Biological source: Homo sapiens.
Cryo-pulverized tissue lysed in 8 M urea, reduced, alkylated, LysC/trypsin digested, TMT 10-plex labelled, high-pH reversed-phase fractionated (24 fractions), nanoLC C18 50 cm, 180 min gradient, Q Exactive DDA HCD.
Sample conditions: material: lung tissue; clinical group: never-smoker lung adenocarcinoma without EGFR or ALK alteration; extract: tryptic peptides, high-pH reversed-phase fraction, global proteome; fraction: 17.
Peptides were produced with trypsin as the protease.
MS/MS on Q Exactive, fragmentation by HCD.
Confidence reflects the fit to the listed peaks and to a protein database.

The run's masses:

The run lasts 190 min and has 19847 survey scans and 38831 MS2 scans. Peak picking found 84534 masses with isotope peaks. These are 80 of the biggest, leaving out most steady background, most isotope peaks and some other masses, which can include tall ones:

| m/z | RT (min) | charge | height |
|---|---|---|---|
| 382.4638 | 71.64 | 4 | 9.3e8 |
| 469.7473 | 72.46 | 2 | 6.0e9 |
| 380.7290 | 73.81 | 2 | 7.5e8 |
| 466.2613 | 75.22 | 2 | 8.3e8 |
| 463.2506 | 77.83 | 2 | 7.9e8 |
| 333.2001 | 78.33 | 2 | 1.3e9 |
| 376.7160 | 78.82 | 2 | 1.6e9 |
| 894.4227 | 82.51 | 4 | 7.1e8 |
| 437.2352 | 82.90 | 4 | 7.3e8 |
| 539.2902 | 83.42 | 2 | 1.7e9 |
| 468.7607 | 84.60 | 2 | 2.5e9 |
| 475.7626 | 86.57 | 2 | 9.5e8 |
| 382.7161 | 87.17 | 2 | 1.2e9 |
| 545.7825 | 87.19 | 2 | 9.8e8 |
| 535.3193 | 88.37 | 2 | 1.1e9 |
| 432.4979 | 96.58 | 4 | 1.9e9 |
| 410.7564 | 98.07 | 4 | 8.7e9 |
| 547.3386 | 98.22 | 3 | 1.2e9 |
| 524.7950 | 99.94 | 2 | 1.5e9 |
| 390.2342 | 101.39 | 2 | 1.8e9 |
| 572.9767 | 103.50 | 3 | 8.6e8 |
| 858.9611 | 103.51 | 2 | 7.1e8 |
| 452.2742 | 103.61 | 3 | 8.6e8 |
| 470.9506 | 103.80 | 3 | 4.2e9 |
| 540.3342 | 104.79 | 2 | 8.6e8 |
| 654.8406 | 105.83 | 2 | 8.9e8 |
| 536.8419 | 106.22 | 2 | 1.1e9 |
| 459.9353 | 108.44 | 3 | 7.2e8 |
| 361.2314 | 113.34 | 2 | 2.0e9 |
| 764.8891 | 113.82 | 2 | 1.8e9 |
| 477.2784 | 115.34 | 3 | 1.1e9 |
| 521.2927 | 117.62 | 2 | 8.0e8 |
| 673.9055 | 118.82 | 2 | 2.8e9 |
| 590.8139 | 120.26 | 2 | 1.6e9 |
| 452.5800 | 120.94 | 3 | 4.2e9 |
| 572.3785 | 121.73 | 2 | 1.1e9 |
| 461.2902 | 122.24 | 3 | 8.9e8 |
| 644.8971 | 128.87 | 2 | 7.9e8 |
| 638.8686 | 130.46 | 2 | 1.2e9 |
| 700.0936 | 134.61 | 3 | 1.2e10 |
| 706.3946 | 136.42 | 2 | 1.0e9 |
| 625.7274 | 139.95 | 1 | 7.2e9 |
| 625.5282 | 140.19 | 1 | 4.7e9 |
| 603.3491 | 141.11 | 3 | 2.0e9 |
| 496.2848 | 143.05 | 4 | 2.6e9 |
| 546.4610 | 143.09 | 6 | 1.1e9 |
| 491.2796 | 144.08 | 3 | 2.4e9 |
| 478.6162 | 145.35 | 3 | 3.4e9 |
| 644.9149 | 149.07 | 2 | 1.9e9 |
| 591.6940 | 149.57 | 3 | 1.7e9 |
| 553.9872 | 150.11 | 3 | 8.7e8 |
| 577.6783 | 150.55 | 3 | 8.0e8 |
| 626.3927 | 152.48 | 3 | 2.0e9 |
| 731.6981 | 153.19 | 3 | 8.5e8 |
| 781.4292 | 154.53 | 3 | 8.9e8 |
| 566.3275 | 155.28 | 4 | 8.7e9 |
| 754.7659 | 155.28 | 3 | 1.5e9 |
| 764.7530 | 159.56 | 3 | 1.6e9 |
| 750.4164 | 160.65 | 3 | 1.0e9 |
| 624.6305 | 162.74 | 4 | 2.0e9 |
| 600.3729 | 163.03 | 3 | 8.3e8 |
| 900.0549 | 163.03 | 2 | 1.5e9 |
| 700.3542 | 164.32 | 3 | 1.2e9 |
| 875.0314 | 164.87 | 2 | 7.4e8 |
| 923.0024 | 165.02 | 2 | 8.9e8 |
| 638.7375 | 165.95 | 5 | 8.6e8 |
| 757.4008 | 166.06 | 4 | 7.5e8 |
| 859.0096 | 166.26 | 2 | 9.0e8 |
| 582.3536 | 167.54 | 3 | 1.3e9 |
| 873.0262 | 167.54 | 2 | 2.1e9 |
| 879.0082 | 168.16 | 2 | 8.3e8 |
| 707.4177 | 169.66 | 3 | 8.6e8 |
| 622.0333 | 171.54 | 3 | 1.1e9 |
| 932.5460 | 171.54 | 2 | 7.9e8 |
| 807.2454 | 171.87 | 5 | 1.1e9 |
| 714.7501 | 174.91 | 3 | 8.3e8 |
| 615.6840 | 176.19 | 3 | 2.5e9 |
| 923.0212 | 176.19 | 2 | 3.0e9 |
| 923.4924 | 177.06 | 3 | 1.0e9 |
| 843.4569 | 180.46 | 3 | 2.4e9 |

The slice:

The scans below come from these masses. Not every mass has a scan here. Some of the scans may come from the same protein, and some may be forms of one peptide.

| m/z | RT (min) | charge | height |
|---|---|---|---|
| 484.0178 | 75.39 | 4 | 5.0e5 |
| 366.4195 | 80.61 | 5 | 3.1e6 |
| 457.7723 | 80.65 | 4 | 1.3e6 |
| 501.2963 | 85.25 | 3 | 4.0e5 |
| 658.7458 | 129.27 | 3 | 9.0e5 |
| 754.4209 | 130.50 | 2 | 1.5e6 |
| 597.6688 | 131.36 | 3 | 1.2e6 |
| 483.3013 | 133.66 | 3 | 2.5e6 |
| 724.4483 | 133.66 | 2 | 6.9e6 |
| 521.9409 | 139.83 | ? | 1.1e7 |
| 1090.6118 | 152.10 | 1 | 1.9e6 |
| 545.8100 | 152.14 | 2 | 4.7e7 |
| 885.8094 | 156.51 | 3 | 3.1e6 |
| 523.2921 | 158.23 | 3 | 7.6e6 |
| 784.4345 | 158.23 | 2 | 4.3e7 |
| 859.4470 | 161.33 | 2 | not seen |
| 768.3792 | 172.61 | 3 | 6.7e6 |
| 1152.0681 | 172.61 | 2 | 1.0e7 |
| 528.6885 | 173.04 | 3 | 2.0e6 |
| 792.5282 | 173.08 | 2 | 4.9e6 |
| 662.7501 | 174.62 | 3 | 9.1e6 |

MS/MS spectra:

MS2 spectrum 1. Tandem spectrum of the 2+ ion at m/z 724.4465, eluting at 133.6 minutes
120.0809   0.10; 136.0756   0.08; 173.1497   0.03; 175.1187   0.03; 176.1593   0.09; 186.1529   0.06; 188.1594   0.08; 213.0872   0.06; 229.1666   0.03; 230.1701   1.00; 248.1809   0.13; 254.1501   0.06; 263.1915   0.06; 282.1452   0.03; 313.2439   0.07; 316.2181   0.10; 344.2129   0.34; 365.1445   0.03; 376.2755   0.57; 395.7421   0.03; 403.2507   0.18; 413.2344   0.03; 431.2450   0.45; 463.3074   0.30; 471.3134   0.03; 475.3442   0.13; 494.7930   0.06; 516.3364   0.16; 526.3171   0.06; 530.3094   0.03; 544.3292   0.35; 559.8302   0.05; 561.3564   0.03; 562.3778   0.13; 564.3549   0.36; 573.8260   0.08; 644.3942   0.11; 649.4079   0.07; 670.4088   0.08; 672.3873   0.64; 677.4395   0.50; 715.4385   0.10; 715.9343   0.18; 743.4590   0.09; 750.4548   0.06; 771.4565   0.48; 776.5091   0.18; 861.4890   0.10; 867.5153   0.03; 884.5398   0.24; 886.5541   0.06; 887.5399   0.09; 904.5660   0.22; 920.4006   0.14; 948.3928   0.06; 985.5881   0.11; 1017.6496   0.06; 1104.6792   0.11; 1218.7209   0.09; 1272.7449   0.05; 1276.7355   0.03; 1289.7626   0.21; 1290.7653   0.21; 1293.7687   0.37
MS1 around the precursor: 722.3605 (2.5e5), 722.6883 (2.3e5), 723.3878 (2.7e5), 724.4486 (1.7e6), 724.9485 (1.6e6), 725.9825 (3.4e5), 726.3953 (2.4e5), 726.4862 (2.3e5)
First choice: (+229.16)-NSIQVLTSK(+229.16)
P(correct): 0.99
Source protein: Ribosome-binding protein 1 (RRBP1, Q9P2E9)
Labelled peaks:
- tag ion, 230.1701
- a1, 316.2181
- b1, 344.2129
- y1, 376.2755
- a2, 403.2507
- b2-H2O, 413.2344
- b2, 431.2450
- y2, 463.3074
- a3, 516.3364
- b3-H2O, 526.3171
- b3, 544.3292
- y3, 564.3549
- a4, 644.3942
- b4, 672.3873
- y4, 677.4395
- parent-H2O++, 715.4385
- parent-NH3++, 715.9343
- a5, 743.4590
- b5, 771.4565
- y5, 776.5091
- b6-NH3, 867.5153
- b6, 884.5398
- y6-H2O, 886.5541
- y6-NH3, 887.5399
- y6, 904.5660
- b7, 985.5881
- y7, 1017.6496
- y8, 1104.6792

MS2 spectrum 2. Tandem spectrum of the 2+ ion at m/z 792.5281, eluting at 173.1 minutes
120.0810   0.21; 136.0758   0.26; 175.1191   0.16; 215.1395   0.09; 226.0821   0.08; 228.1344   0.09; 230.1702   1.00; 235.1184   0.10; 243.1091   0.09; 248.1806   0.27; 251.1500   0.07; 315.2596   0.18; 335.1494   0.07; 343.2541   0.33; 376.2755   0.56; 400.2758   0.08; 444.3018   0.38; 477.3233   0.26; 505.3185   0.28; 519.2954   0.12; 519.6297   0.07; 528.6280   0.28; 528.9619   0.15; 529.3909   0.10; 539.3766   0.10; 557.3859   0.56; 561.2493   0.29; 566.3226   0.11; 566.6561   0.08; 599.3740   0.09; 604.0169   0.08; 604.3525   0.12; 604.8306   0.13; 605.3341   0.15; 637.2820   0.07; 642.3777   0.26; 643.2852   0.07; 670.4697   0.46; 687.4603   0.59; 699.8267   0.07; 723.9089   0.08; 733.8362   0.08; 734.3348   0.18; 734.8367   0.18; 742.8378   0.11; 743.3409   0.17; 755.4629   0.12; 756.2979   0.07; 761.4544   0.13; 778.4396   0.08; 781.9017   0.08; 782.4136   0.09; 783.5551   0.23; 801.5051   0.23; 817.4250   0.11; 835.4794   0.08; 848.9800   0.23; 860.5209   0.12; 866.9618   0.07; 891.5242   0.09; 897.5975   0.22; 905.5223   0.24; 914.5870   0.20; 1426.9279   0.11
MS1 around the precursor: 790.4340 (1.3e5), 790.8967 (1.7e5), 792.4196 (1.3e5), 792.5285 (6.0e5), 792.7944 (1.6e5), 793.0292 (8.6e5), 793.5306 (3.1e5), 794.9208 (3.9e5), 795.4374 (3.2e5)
First choice: (+229.16)-LTLILNPLTK(+229.16)
P(correct): 0.99
Source protein: NADH-ubiquinone oxidoreductase chain 4 (MT-ND4, P03905)
Labelled peaks:
- tag ion, 230.1702
- a1, 315.2596
- b1, 343.2541
- y1, 376.2755
- b2, 444.3018
- y2, 477.3233
- a3, 529.3909
- b3-H2O, 539.3766
- b3, 557.3859
- b4, 670.4697
- y4, 687.4603
- b5, 783.5551
- y5, 801.5051
- b6, 897.5975
- y6, 914.5870

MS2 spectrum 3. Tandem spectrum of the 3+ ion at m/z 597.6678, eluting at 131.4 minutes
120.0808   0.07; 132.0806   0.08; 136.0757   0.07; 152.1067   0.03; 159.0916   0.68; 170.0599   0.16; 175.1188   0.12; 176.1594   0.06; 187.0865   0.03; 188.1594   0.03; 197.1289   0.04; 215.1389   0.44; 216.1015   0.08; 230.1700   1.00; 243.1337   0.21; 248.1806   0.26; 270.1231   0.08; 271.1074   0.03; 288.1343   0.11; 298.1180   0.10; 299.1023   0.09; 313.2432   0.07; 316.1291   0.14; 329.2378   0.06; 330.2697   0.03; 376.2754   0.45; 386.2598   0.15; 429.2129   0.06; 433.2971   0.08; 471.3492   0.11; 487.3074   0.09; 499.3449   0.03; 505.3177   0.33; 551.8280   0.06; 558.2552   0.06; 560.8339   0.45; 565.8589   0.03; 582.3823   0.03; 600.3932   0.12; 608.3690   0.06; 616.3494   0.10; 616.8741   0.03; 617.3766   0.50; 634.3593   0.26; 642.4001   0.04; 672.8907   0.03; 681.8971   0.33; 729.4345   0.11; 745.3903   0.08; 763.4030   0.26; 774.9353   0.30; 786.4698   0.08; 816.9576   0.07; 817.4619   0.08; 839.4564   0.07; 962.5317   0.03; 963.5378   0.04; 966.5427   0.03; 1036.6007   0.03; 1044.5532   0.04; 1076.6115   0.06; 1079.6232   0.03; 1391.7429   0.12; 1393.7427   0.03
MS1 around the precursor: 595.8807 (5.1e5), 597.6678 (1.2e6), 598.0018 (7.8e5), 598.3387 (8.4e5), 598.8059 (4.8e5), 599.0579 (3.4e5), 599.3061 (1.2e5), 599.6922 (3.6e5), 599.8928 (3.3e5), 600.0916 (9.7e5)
First choice: LEWELK(+229.16)EEEK(+229.16)
P(correct): 0.99
Source protein: Pre-mRNA-splicing factor SYF2 (SYF2, O95926)
Labelled peaks:
- imm. W, 159.0916
- a2, 215.1389
- tag ion, 230.1700
- b2, 243.1337
- internal EW-CO, 288.1343
- internal EW-H2O, 298.1180
- internal EW, 316.1291
- y1, 376.2754
- b3, 429.2129
- internal LK(+229.16), 471.3492
- y2-H2O, 487.3074
- y2, 505.3177
- y5-H2O++, 551.8280
- b4, 558.2552
- y5++, 560.8339
- internal ELK(+229.16)-H2O, 582.3823
- internal ELK(+229.16), 600.3932
- y6-H2O++, 608.3690
- y3-H2O, 616.3494
- y6++, 617.3766
- y3, 634.3593
- y7-H2O++, 672.8907
- y7++, 681.8971
- internal ELK(+229.16)E, 729.4345
- y4-H2O, 745.3903
- y4, 763.4030
- y8++, 774.9353
- internal WELK(+229.16), 786.4698
- y9++, 839.4564

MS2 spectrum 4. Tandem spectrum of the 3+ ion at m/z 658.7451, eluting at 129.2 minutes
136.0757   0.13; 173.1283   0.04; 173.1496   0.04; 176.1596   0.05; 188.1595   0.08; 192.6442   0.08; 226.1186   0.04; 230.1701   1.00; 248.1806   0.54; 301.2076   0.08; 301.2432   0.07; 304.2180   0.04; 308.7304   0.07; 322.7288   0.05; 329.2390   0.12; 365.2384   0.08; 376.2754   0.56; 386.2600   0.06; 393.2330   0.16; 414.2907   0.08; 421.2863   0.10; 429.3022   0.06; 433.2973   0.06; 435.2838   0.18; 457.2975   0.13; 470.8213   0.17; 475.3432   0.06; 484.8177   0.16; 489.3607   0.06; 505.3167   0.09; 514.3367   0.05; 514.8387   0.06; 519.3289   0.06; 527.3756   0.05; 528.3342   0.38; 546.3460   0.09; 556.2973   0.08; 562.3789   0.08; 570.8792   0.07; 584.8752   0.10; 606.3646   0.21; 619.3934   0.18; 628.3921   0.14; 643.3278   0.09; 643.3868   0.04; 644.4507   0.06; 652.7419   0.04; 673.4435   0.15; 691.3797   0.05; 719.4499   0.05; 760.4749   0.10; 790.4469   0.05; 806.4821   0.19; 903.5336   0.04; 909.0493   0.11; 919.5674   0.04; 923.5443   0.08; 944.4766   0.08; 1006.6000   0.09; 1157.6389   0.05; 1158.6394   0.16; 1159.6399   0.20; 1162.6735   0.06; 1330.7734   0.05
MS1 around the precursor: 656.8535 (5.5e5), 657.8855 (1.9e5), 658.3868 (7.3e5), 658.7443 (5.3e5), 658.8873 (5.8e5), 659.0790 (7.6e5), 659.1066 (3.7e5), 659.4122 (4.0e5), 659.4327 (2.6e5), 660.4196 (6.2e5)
First choice: (+229.16)-GK(+229.16)PQVSISITEK(+229.16)
P(correct): 0.99
Source protein: AP-5 complex subunit mu-1 (AP5M1, Q9H0R1)
Labelled peaks:
- tag ion, 230.1701
- b2++, 322.7288
- y1, 376.2754
- b4++, 435.2838
- b5++, 484.8177
- y2, 505.3167
- b6-H2O++, 519.3289
- b6++, 528.3342
- b7++, 584.8752
- y3, 606.3646
- b8-H2O++, 619.3934
- b8++, 628.3921
- b2, 644.4507
- parent-H2O+++, 652.7419
- y4, 719.4499
- y5, 806.4821
- y6, 919.5674
- y7, 1006.6000
- y10, 1330.7734

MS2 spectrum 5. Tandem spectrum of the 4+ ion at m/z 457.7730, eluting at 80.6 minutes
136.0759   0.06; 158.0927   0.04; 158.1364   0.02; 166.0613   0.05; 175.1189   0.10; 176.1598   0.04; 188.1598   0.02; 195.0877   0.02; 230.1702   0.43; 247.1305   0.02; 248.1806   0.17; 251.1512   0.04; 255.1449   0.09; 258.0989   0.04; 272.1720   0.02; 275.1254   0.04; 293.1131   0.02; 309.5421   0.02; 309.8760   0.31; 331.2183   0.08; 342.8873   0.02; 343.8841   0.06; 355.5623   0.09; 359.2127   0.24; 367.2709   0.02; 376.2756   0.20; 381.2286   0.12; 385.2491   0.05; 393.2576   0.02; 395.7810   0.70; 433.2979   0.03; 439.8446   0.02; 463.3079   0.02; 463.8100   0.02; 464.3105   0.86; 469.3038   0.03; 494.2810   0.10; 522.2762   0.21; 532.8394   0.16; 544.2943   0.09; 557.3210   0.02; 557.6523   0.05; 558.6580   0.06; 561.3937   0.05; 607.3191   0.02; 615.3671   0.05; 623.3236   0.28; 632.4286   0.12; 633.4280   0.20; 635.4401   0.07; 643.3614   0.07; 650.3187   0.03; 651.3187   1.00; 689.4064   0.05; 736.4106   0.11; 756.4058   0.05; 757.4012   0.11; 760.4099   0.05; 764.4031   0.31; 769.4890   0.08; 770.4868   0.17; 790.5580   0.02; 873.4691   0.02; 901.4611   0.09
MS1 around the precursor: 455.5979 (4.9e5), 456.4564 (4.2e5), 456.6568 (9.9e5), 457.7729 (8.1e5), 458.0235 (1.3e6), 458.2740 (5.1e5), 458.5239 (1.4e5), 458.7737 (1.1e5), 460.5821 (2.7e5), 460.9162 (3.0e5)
First choice: (+229.16)-EYEIHHGK(+229.16)K(+229.16)
P(correct): 0.99
Source protein: DnaJ homolog subfamily C member 10 (DNAJC10, Q8IXB1)
Labelled peaks:
- imm. Y, 136.0759
- internal HG, 195.0877
- tag ion, 230.1702
- internal HH-CO, 247.1305
- internal IH, 251.1512
- internal HH, 275.1254
- internal YE, 293.1131
- y4+++, 309.8760
- a1, 331.2183
- y5+++, 355.5623
- b1, 359.2127
- y2++, 367.2709
- y1, 376.2756
- y6+++, 393.2576
- y3++, 395.7810
- y4++, 464.3105
- a2, 494.2810
- b2, 522.2762
- y5++, 532.8394
- a3, 623.3236
- b3, 651.3187
- internal HHGK(+229.16), 689.4064
- a4, 736.4106
- b4, 764.4031
- y3, 790.5580
- a5, 873.4691
- b5, 901.4611

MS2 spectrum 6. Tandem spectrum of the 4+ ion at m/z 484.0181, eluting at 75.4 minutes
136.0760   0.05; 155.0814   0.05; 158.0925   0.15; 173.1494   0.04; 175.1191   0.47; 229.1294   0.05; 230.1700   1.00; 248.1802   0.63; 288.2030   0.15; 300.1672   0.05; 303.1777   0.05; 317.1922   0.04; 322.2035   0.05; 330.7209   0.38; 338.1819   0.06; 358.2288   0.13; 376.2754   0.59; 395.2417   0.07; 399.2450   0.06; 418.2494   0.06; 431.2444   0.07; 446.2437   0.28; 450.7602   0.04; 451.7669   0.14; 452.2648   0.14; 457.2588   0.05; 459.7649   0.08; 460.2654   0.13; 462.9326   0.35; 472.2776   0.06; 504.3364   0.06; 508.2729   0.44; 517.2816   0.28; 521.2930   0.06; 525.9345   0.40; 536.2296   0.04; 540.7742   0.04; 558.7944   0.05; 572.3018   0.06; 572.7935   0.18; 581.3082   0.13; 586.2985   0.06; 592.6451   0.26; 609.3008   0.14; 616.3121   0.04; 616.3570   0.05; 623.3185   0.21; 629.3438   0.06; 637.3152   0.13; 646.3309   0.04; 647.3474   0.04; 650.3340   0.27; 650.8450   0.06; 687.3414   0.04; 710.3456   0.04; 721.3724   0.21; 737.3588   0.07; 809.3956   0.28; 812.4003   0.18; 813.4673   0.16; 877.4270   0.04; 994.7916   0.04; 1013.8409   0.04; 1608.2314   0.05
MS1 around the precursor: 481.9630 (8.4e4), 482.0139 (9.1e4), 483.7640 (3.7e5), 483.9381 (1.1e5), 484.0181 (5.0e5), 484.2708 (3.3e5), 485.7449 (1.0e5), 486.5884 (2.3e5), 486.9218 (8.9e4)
First choice: (+229.16)-SEAVRQDEQ(+0.98)QRK(+229.16)
P(correct): 0.98
Source protein: Ribosome-binding protein 1 (RRBP1, Q9P2E9)
Labelled peaks:
- tag ion, 230.1700
- y3-NH3++, 322.2035
- y3++, 330.7209
- y1, 376.2754
- y4++, 395.2417
- a2, 418.2494
- b2, 446.2437
- b6++, 450.7602
- y5++, 459.7649
- b7++, 508.2729
- b3, 517.2816
- y7-H2O++, 572.3018
- b8++, 572.7935
- y7++, 581.3082
- b4, 616.3570
- b9++, 637.3152
- y8-NH3++, 650.8450

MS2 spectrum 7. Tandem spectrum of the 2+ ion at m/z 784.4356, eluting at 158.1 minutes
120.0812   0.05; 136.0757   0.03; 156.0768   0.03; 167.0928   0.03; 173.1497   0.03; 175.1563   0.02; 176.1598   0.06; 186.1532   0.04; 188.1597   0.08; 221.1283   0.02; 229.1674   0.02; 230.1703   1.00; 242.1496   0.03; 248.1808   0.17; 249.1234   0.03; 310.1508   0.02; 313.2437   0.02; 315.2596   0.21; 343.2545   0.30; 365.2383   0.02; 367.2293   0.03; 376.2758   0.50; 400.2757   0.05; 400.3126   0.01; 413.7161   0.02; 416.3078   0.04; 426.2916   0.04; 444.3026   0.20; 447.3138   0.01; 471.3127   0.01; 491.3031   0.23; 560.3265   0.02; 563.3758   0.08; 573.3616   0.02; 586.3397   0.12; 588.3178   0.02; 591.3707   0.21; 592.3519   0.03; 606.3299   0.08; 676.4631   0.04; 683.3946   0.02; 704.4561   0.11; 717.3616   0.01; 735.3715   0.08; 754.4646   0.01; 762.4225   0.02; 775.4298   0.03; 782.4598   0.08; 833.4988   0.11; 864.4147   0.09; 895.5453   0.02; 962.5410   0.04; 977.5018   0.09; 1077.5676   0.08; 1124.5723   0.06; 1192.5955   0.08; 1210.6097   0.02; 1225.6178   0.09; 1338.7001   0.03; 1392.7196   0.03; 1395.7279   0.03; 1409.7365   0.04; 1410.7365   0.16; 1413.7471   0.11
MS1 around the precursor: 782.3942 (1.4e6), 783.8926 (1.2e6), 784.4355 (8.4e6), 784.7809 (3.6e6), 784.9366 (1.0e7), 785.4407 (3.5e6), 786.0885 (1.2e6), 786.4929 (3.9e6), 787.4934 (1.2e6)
First choice: (+229.16)-LTFLEEDDK(+229.16)
P(correct): 0.99
Source protein: Dipeptidyl peptidase 3 (DPP3, Q9NY33)
Labelled peaks:
- imm. F, 120.0812
- internal TF-CO, 221.1283
- tag ion, 230.1703
- internal TF, 249.1234
- a1, 315.2596
- b1, 343.2545
- y1, 376.2758
- a2, 416.3078
- b2-H2O, 426.2916
- b2, 444.3026
- y2, 491.3031
- a3, 563.3758
- b3-H2O, 573.3616
- y3-H2O, 588.3178
- b3, 591.3707
- y3, 606.3299
- a4, 676.4631
- b4, 704.4561
- y4-H2O, 717.3616
- y4, 735.3715
- parent-H2O++, 775.4298
- b5, 833.4988
- y5, 864.4147
- b6, 962.5410
- y6, 977.5018
- b7, 1077.5676
- y7, 1124.5723
- b8, 1192.5955
- y8, 1225.6178

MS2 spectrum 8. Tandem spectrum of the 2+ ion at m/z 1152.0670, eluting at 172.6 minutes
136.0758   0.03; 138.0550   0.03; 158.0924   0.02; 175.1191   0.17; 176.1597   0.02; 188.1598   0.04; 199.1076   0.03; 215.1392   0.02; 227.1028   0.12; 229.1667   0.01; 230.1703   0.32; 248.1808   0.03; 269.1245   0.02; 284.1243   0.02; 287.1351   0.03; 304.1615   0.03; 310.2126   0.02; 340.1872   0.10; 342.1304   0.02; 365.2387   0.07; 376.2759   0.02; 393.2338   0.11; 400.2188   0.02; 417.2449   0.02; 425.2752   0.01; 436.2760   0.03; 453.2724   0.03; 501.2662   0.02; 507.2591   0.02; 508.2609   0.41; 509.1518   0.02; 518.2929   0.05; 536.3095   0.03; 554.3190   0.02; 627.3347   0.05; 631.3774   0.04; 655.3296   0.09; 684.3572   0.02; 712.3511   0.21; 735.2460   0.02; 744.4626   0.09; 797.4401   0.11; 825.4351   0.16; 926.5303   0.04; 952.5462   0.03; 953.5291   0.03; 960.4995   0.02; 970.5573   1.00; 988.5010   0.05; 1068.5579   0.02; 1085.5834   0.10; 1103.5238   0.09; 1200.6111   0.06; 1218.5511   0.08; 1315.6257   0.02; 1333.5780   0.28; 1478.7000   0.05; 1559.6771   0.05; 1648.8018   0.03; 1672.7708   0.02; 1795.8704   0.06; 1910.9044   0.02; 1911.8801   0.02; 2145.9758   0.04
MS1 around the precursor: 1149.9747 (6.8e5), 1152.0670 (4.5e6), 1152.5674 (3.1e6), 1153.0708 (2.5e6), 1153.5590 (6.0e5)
First choice: (+229.16)-YDFGIYDDDPEIITLER
P(correct): 0.99
Source protein: DnaJ homolog subfamily C member 10 (DNAJC10, Q8IXB1)
Labelled peaks:
- imm. Y, 136.0758
- y1-NH3, 158.0924
- y1, 175.1191
- internal PE-CO, 199.1076
- internal IT, 215.1392
- internal PE, 227.1028
- tag ion, 230.1703
- y2-NH3, 287.1351
- y2, 304.1615
- internal PEI, 340.1872
- internal DPE, 342.1304
- a1, 365.2387
- b1, 393.2338
- y3-NH3, 400.2188
- y3, 417.2449
- internal PEII, 453.2724
- y4-NH3, 501.2662
- b2, 508.2609
- internal YDDD, 509.1518
- y4, 518.2929
- internal PEIIT, 554.3190
- a3, 627.3347
- y5, 631.3774
- b3, 655.3296
- a4, 684.3572
- b4, 712.3511
- y6, 744.4626
- a5, 797.4401
- b5, 825.4351
- y8-H2O, 952.5462
- y8-NH3, 953.5291
- a6, 960.4995
- y8, 970.5573
- b6, 988.5010
- y9-NH3, 1068.5579
- y9, 1085.5834
- b7, 1103.5238
- y10, 1200.6111
- b8, 1218.5511
- b9, 1333.5780
- y12, 1478.7000
- b11, 1559.6771
- y14, 1648.8018
- b12, 1672.7708
- y15, 1795.8704
- y16, 1910.9044

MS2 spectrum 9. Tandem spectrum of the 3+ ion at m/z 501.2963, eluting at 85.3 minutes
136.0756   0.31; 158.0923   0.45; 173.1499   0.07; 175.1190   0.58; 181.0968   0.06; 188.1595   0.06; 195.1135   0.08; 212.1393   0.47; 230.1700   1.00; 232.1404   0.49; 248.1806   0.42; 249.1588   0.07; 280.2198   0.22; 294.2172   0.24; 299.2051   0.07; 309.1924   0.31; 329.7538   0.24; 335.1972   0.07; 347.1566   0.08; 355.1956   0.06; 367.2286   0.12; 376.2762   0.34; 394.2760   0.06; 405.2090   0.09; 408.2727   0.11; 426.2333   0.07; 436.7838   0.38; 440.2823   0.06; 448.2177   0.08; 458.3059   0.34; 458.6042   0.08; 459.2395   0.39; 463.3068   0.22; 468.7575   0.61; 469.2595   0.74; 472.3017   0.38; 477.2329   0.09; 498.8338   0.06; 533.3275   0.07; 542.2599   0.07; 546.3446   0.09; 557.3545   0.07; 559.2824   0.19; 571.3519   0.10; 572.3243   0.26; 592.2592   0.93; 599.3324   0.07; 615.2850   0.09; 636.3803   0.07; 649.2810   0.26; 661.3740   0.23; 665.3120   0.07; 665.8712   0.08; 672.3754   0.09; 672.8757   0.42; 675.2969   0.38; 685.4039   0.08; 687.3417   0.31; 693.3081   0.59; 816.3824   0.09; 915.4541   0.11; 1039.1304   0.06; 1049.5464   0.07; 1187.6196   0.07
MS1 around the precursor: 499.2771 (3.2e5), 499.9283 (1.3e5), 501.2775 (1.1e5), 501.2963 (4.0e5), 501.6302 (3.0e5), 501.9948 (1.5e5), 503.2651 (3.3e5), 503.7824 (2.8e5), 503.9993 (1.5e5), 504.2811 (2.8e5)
First choice: (+229.16)-K(+229.16)VEGAPTQ(+0.98)GR
P(correct): 0.98
Source protein: Ribosome-binding protein 1 (RRBP1, Q9P2E9)
Labelled peaks:
- y1-NH3, 158.0923
- y1, 175.1190
- y3++, 181.0968
- tag ion, 230.1700
- y2, 232.1404
- b1++, 294.2172
- b3++, 408.2727
- b4++, 436.7838
- b5++, 472.3017
- y5-NH3, 542.2599
- y5, 559.2824
- b7++, 571.3519
- y7, 687.3417
- y8, 816.3824
- y9, 915.4541

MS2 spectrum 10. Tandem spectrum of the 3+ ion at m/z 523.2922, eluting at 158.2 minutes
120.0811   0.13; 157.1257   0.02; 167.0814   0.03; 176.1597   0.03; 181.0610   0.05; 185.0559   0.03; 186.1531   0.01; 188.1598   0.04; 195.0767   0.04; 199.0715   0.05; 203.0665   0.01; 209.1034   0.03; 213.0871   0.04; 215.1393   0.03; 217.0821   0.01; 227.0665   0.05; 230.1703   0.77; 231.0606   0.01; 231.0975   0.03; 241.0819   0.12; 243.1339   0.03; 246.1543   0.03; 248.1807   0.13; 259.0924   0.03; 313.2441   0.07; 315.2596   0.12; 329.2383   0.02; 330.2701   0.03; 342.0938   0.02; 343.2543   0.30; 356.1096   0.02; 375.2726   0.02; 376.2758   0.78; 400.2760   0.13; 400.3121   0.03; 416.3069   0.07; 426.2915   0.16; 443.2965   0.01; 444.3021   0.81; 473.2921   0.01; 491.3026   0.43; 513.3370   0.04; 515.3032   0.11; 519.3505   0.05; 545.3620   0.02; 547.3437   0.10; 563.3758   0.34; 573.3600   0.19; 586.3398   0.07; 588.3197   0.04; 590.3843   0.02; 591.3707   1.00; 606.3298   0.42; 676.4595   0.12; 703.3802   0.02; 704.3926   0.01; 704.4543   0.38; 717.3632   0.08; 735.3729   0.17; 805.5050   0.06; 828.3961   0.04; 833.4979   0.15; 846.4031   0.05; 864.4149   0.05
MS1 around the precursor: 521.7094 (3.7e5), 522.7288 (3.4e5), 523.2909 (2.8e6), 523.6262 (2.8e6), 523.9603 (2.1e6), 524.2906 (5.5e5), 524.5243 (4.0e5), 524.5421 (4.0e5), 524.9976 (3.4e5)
The same neutral mass as scan 7, at another charge and at about the same time. Shared peaks include scan 7's b3, b4, b5, y1, y2, y3, y4 and y5.
First choice: (+229.16)-LTFLEEDDK(+229.16)
P(correct): 0.99
Source protein: Dipeptidyl peptidase 3 (DPP3, Q9NY33)
Labelled peaks:
- imm. F, 120.0811
- internal DD-CO, 203.0665
- internal LE-CO, 215.1393
- tag ion, 230.1703
- internal DD, 231.0606
- internal EE-CO, 231.0975
- internal EE-H2O, 241.0819
- internal LE, 243.1339
- y2++, 246.1543
- internal EE, 259.0924
- a1, 315.2596
- b1, 343.2543
- y1, 376.2758
- a2, 416.3069
- b2-H2O, 426.2915
- b2, 444.3021
- y2-H2O, 473.2921
- y2, 491.3026
- a3, 563.3758
- b3-H2O, 573.3600
- y3-H2O, 588.3197
- b3, 591.3707
- y3, 606.3298
- a4, 676.4595
- b4, 704.4543
- y4-H2O, 717.3632
- y4, 735.3729
- a5, 805.5050
- b5, 833.4979
- y5-H2O, 846.4031
- y5, 864.4149

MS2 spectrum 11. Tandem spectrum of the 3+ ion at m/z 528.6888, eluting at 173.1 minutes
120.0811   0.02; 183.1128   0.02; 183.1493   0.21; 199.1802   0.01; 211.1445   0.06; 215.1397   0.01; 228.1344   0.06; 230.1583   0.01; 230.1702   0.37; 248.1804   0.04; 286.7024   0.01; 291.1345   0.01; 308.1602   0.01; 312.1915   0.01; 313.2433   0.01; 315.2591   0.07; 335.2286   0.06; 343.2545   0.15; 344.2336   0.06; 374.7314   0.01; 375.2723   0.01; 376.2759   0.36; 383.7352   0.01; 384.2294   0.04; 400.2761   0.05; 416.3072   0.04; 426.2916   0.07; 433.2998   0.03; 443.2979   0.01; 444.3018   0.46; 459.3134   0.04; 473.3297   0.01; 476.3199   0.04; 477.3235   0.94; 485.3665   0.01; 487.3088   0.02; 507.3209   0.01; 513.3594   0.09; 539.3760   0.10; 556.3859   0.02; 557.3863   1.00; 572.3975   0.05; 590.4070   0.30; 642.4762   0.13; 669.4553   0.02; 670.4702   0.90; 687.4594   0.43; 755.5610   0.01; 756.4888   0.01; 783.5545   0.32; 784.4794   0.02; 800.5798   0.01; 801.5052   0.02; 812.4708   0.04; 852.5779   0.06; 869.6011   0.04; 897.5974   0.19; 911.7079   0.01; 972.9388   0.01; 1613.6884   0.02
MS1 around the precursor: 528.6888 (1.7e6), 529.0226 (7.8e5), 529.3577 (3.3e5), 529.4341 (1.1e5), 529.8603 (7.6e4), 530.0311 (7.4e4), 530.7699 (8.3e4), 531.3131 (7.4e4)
The same neutral mass as scan 2, in a different charge state and at about the same time. Recurring here: scan 2's b3, b4, b5, b6, y1, y2, y4 and y5.
First choice: (+229.16)-LTLILNPLTK(+229.16)
P(correct): 0.99
Source protein: NADH-ubiquinone oxidoreductase chain 4 (MT-ND4, P03905)
Labelled peaks:
- internal PL-CO, 183.1493
- internal PL, 211.1445
- internal TL, 215.1397
- internal LN, 228.1344
- y2-H2O++, 230.1583
- tag ion, 230.1702
- y3-H2O++, 286.7024
- internal PLT, 312.1915
- a1, 315.2591
- y4-H2O++, 335.2286
- b1, 343.2545
- y4++, 344.2336
- y1, 376.2759
- a2, 416.3072
- b2-H2O, 426.2916
- b2, 444.3018
- y2-H2O, 459.3134
- y2, 477.3235
- b3-H2O, 539.3760
- b3, 557.3863
- y3-H2O, 572.3975
- y3, 590.4070
- a4, 642.4762
- y4-H2O, 669.4553
- b4, 670.4702
- y4, 687.4594
- a5, 755.5610
- b5, 783.5545
- y5-NH3, 784.4794
- y5, 801.5052
- a6, 869.6011
- b6, 897.5974

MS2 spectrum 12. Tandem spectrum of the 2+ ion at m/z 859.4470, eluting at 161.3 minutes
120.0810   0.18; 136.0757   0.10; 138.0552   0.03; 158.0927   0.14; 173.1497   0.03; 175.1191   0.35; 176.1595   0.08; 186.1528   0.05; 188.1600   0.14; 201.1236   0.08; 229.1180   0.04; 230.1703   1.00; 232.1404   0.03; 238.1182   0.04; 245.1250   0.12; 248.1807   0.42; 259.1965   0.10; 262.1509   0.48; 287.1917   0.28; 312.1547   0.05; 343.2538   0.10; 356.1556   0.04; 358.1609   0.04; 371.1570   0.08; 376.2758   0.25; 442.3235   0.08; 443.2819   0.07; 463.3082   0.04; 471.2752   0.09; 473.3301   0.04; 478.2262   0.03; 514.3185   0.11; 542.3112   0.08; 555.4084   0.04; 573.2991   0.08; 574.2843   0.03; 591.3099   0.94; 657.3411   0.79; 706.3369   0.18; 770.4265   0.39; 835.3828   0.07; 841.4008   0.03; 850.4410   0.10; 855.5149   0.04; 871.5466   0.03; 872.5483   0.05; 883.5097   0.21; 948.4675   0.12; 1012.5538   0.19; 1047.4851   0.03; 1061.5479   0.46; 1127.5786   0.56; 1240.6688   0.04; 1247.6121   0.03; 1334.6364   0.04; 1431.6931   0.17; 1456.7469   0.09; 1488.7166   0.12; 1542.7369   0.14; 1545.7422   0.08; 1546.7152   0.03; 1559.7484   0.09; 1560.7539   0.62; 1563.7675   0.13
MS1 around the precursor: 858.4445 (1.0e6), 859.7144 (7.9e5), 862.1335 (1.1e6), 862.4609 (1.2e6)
First choice: (+229.16)-GPSADLLEDLSESR
P(correct): 0.99
Source protein: Transcription factor GATA-6 (GATA6, Q92908)
Labelled peaks:
- y1-NH3, 158.0927
- y1, 175.1191
- internal LS, 201.1236
- internal DL, 229.1180
- tag ion, 230.1703
- y2-NH3, 245.1250
- a1, 259.1965
- y2, 262.1509
- b1, 287.1917
- internal LED, 358.1609
- internal PSAD, 371.1570
- a3, 443.2819
- b3, 471.2752
- y4, 478.2262
- a4, 514.3185
- b4, 542.3112
- y5-H2O, 573.2991
- y5-NH3, 574.2843
- y5, 591.3099
- b5, 657.3411
- y6, 706.3369
- b6, 770.4265
- y7, 835.3828
- parent-H2O++, 850.4410
- a7, 855.5149
- b7, 883.5097
- y8, 948.4675
- b8, 1012.5538
- y9, 1061.5479
- b9, 1127.5786
- b10, 1240.6688
- y11, 1247.6121
- y12, 1334.6364
- y13, 1431.6931
- b12, 1456.7469

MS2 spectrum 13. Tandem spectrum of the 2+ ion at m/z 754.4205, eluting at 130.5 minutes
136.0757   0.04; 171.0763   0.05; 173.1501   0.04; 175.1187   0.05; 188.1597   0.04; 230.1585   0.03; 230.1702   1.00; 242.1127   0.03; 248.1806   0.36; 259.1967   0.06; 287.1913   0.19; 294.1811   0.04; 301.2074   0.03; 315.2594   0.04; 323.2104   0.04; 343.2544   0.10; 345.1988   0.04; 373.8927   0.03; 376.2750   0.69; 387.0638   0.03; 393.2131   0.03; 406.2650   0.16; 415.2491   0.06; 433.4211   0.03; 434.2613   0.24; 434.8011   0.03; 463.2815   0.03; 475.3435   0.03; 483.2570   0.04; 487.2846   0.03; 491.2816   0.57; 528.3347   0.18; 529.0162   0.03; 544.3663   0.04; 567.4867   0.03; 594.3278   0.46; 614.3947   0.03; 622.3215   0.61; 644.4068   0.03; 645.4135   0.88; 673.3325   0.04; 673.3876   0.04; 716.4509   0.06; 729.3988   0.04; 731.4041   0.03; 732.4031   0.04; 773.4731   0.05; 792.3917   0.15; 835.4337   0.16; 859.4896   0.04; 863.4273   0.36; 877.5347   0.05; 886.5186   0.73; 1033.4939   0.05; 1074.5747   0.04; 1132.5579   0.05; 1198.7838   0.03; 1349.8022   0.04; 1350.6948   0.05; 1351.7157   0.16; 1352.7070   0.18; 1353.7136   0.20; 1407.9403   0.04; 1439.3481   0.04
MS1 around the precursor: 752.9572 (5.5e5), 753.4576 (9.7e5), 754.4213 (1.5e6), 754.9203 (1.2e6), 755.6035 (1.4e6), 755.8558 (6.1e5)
First choice: (+229.16)-GFGMP(+15.99)GAP(+15.99)GVK(+229.16)
P(correct): 0.75
Source protein: Collagen alpha-1(VIII) chain (COL8A1, P27658), if the peptide is right
Labelled peaks:
- internal P(+15.99)G, 171.0763
- tag ion, 230.1702
- internal P(+15.99)GA, 242.1127
- a1, 259.1967
- b1, 287.1913
- y1, 376.2750
- a2, 406.2650
- b2, 434.2613
- a3, 463.2815
- y2, 475.3435
- b3, 491.2816
- a4, 594.3278
- b4, 622.3215
- y4, 645.4135
- y5, 716.4509
- y6, 773.4731
- b6, 792.3917
- a7, 835.4337
- b7, 863.4273
- y7, 886.5186
- b9, 1033.4939
- y9, 1074.5747
- b10, 1132.5579

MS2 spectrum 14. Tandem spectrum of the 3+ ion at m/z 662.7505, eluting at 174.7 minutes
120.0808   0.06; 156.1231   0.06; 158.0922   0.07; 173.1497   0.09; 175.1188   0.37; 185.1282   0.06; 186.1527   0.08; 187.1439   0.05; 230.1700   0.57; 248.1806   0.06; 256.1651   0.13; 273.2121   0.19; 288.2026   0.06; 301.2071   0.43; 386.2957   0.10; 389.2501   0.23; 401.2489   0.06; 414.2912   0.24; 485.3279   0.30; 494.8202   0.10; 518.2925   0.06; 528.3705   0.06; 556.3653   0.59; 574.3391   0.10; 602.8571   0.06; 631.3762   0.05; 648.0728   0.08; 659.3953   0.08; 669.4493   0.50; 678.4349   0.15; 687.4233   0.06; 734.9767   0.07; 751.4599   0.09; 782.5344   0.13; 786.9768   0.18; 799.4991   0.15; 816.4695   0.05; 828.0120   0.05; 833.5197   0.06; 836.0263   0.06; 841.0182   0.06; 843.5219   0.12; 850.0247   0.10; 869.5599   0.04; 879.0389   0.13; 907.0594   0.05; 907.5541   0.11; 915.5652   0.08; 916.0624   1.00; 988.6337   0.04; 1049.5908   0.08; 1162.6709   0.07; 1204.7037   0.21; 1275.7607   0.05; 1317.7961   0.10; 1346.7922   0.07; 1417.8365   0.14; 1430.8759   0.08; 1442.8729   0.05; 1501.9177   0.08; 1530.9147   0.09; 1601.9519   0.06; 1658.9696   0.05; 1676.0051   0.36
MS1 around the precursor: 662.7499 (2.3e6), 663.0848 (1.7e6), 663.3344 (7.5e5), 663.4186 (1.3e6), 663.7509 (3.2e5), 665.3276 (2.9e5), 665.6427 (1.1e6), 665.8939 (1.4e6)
First choice: (+229.16)-AIAALISEK(+229.16)LETLR
P(correct): 0.99
Source protein: DnaJ homolog subfamily C member 10 (DNAJC10, Q8IXB1)
Labelled peaks:
- y1-NH3, 158.0922
- y1, 175.1188
- internal IA, 185.1282
- tag ion, 230.1700
- internal IAA, 256.1651
- a1, 273.2121
- y2, 288.2026
- b1, 301.2071
- a2, 386.2957
- y3, 389.2501
- b2, 414.2912
- b3, 485.3279
- y6++, 494.8202
- y4, 518.2925
- a4, 528.3705
- b4, 556.3653
- internal SEK(+229.16), 574.3391
- y8++, 602.8571
- y5, 631.3762
- y9++, 659.3953
- b5, 669.4493
- b9++, 678.4349
- internal ISEK(+229.16), 687.4233
- b10++, 734.9767
- y11++, 751.4599
- b6, 782.5344
- y12++, 786.9768
- b11++, 799.4991
- b12-H2O++, 841.0182
- y13++, 843.5219
- b12++, 850.0247
- b7, 869.5599
- y6, 988.6337
- y8, 1204.7037
- y9, 1317.7961
- y10, 1430.8759
- y11, 1501.9177

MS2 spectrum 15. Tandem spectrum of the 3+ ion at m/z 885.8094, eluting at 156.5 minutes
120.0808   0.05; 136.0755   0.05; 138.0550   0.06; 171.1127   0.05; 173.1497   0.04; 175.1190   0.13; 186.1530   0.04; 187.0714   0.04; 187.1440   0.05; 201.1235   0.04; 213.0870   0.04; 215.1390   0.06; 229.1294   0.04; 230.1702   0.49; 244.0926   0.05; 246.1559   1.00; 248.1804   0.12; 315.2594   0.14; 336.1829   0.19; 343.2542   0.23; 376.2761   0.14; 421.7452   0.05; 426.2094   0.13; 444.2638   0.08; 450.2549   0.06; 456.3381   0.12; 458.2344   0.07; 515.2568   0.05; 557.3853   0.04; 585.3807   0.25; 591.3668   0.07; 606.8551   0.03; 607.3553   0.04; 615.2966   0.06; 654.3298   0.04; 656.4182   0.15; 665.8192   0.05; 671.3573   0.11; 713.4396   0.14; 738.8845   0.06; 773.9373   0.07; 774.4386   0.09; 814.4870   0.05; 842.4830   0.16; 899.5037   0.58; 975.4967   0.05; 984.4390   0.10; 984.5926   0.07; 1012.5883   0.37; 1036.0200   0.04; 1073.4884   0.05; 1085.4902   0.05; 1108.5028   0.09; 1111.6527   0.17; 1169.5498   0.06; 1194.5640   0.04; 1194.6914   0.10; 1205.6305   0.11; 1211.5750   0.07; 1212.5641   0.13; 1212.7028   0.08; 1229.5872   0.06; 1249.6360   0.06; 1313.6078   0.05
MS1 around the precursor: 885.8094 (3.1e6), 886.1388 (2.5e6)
First choice: (+229.16)-LLEAGEGLVTITPTTGSDGRPDAR
P(correct): 0.99
Source protein: Dipeptidyl peptidase 3 (DPP3, Q9NY33)
Labelled peaks:
- internal GL, 171.1127
- y1, 175.1190
- internal GE, 187.0714
- internal TI-CO, 187.1440
- internal VT, 201.1235
- internal PD, 213.0870
- internal TI, 215.1390
- y2-NH3, 229.1294
- tag ion, 230.1702
- internal GEG, 244.0926
- y2, 246.1559
- a1, 315.2594
- y6++, 336.1829
- b1, 343.2542
- internal DGRP, 426.2094
- b2, 456.3381
- y4, 458.2344
- a3, 557.3853
- b3, 585.3807
- y12++, 615.2966
- y6-NH3, 654.3298
- b4, 656.4182
- y13++, 665.8192
- y6, 671.3573
- b5, 713.4396
- a6, 814.4870
- b6, 842.4830
- b7, 899.5037
- a8, 984.5926
- b8, 1012.5883
- y21++, 1036.0200
- b9, 1111.6527
- b10-H2O, 1194.6914
- b22++, 1205.6305
- y12-H2O, 1211.5750
- y12-NH3, 1212.5641
- b10, 1212.7028
- y12, 1229.5872
- y13-NH3, 1313.6078

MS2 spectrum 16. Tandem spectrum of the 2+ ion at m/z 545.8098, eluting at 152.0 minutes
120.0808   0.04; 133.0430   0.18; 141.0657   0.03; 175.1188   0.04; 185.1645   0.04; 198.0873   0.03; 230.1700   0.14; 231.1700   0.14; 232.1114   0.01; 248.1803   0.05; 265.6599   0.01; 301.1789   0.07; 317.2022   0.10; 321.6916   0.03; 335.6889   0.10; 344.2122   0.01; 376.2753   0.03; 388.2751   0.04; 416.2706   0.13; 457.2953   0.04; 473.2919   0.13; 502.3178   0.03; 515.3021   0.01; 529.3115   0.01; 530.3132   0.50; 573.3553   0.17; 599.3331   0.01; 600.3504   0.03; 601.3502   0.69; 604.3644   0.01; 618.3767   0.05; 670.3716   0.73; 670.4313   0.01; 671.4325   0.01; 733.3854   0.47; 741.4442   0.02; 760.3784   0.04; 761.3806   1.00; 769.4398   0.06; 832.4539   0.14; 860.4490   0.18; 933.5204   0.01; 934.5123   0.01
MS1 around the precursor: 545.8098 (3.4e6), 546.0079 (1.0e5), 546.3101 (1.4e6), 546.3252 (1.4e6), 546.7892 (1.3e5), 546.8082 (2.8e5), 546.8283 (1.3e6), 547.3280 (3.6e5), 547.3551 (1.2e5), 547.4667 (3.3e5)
First choice: (+229.16)-SVGGAC(+57.02)VLV
P(correct): 0.99
Source protein: Large ribosomal subunit protein uL15 (RPL27A, P46776)
Labelled peaks:
- imm. C(cam), 133.0430
- tag ion, 230.1700
- y2, 231.1700
- b1, 317.2022
- a2, 388.2751
- b2, 416.2706
- b3, 473.2919
- a4, 502.3178
- b4, 530.3132
- a5, 573.3553
- b5, 601.3502
- a6, 733.3854
- b6, 761.3806
- a7, 832.4539
- b7, 860.4490

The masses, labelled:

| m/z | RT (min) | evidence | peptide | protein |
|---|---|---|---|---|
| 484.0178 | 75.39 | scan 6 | (+229.16)-SEAVRQDEQ(+0.98)QRK(+229.16) | RRBP1 |
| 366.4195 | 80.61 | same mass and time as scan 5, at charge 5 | (+229.16)-EYEIHHGK(+229.16)K(+229.16) | DNAJC10 |
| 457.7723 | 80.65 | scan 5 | (+229.16)-EYEIHHGK(+229.16)K(+229.16) | DNAJC10 |
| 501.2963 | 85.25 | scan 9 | (+229.16)-K(+229.16)VEGAPTQ(+0.98)GR | RRBP1 |
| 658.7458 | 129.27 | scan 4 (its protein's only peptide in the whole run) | (+229.16)-GK(+229.16)PQVSISITEK(+229.16) | AP5M1 (rests on one peptide) |
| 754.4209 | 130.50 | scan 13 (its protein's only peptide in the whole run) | (+229.16)-GFGMP(+15.99)GAP(+15.99)GVK(+229.16) (uncertain) | COL8A1, if the peptide is right (rests on one peptide) |
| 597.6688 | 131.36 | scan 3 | LEWELK(+229.16)EEEK(+229.16) | SYF2 |
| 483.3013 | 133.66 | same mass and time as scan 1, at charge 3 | (+229.16)-NSIQVLTSK(+229.16) | RRBP1 |
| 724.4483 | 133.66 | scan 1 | (+229.16)-NSIQVLTSK(+229.16) | RRBP1 |
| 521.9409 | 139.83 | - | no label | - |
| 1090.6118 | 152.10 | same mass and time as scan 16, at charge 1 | (+229.16)-SVGGAC(+57.02)VLV | RPL27A |
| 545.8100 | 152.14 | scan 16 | (+229.16)-SVGGAC(+57.02)VLV | RPL27A |
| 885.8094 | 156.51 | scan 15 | (+229.16)-LLEAGEGLVTITPTTGSDGRPDAR | DPP3 |
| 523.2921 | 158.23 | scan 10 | (+229.16)-LTFLEEDDK(+229.16) | DPP3 |
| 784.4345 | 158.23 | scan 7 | (+229.16)-LTFLEEDDK(+229.16) | DPP3 |
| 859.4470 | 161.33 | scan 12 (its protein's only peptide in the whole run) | (+229.16)-GPSADLLEDLSESR | GATA6 (rests on one peptide) |
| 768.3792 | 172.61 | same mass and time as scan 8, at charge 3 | (+229.16)-YDFGIYDDDPEIITLER | DNAJC10 |
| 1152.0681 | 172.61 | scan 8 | (+229.16)-YDFGIYDDDPEIITLER | DNAJC10 |
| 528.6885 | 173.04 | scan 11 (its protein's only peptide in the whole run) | (+229.16)-LTLILNPLTK(+229.16) | MT-ND4 (rests on one peptide) |
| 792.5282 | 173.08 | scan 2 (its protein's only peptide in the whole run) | (+229.16)-LTLILNPLTK(+229.16) | MT-ND4 (rests on one peptide) |
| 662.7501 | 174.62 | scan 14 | (+229.16)-AIAALISEK(+229.16)LETLR | DNAJC10 |

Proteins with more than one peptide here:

- Scans 1, 6 and 9: 3 peptides of Ribosome-binding protein 1 (RRBP1, Q9P2E9). These scans cover residues 158-166, 281-290 and 842-853 of its 1410 residues.
- Scans 5, 8 and 14: 3 peptides of DnaJ homolog subfamily C member 10 (DNAJC10, Q8IXB1). These scans cover residues 120-136, 430-438 and 770-783 of its 793 residues.
- Scans 7, 10 and 15: 2 peptides of Dipeptidyl peptidase 3 (DPP3, Q9NY33). These scans cover residues 424-432 and 579-602 of its 737 residues.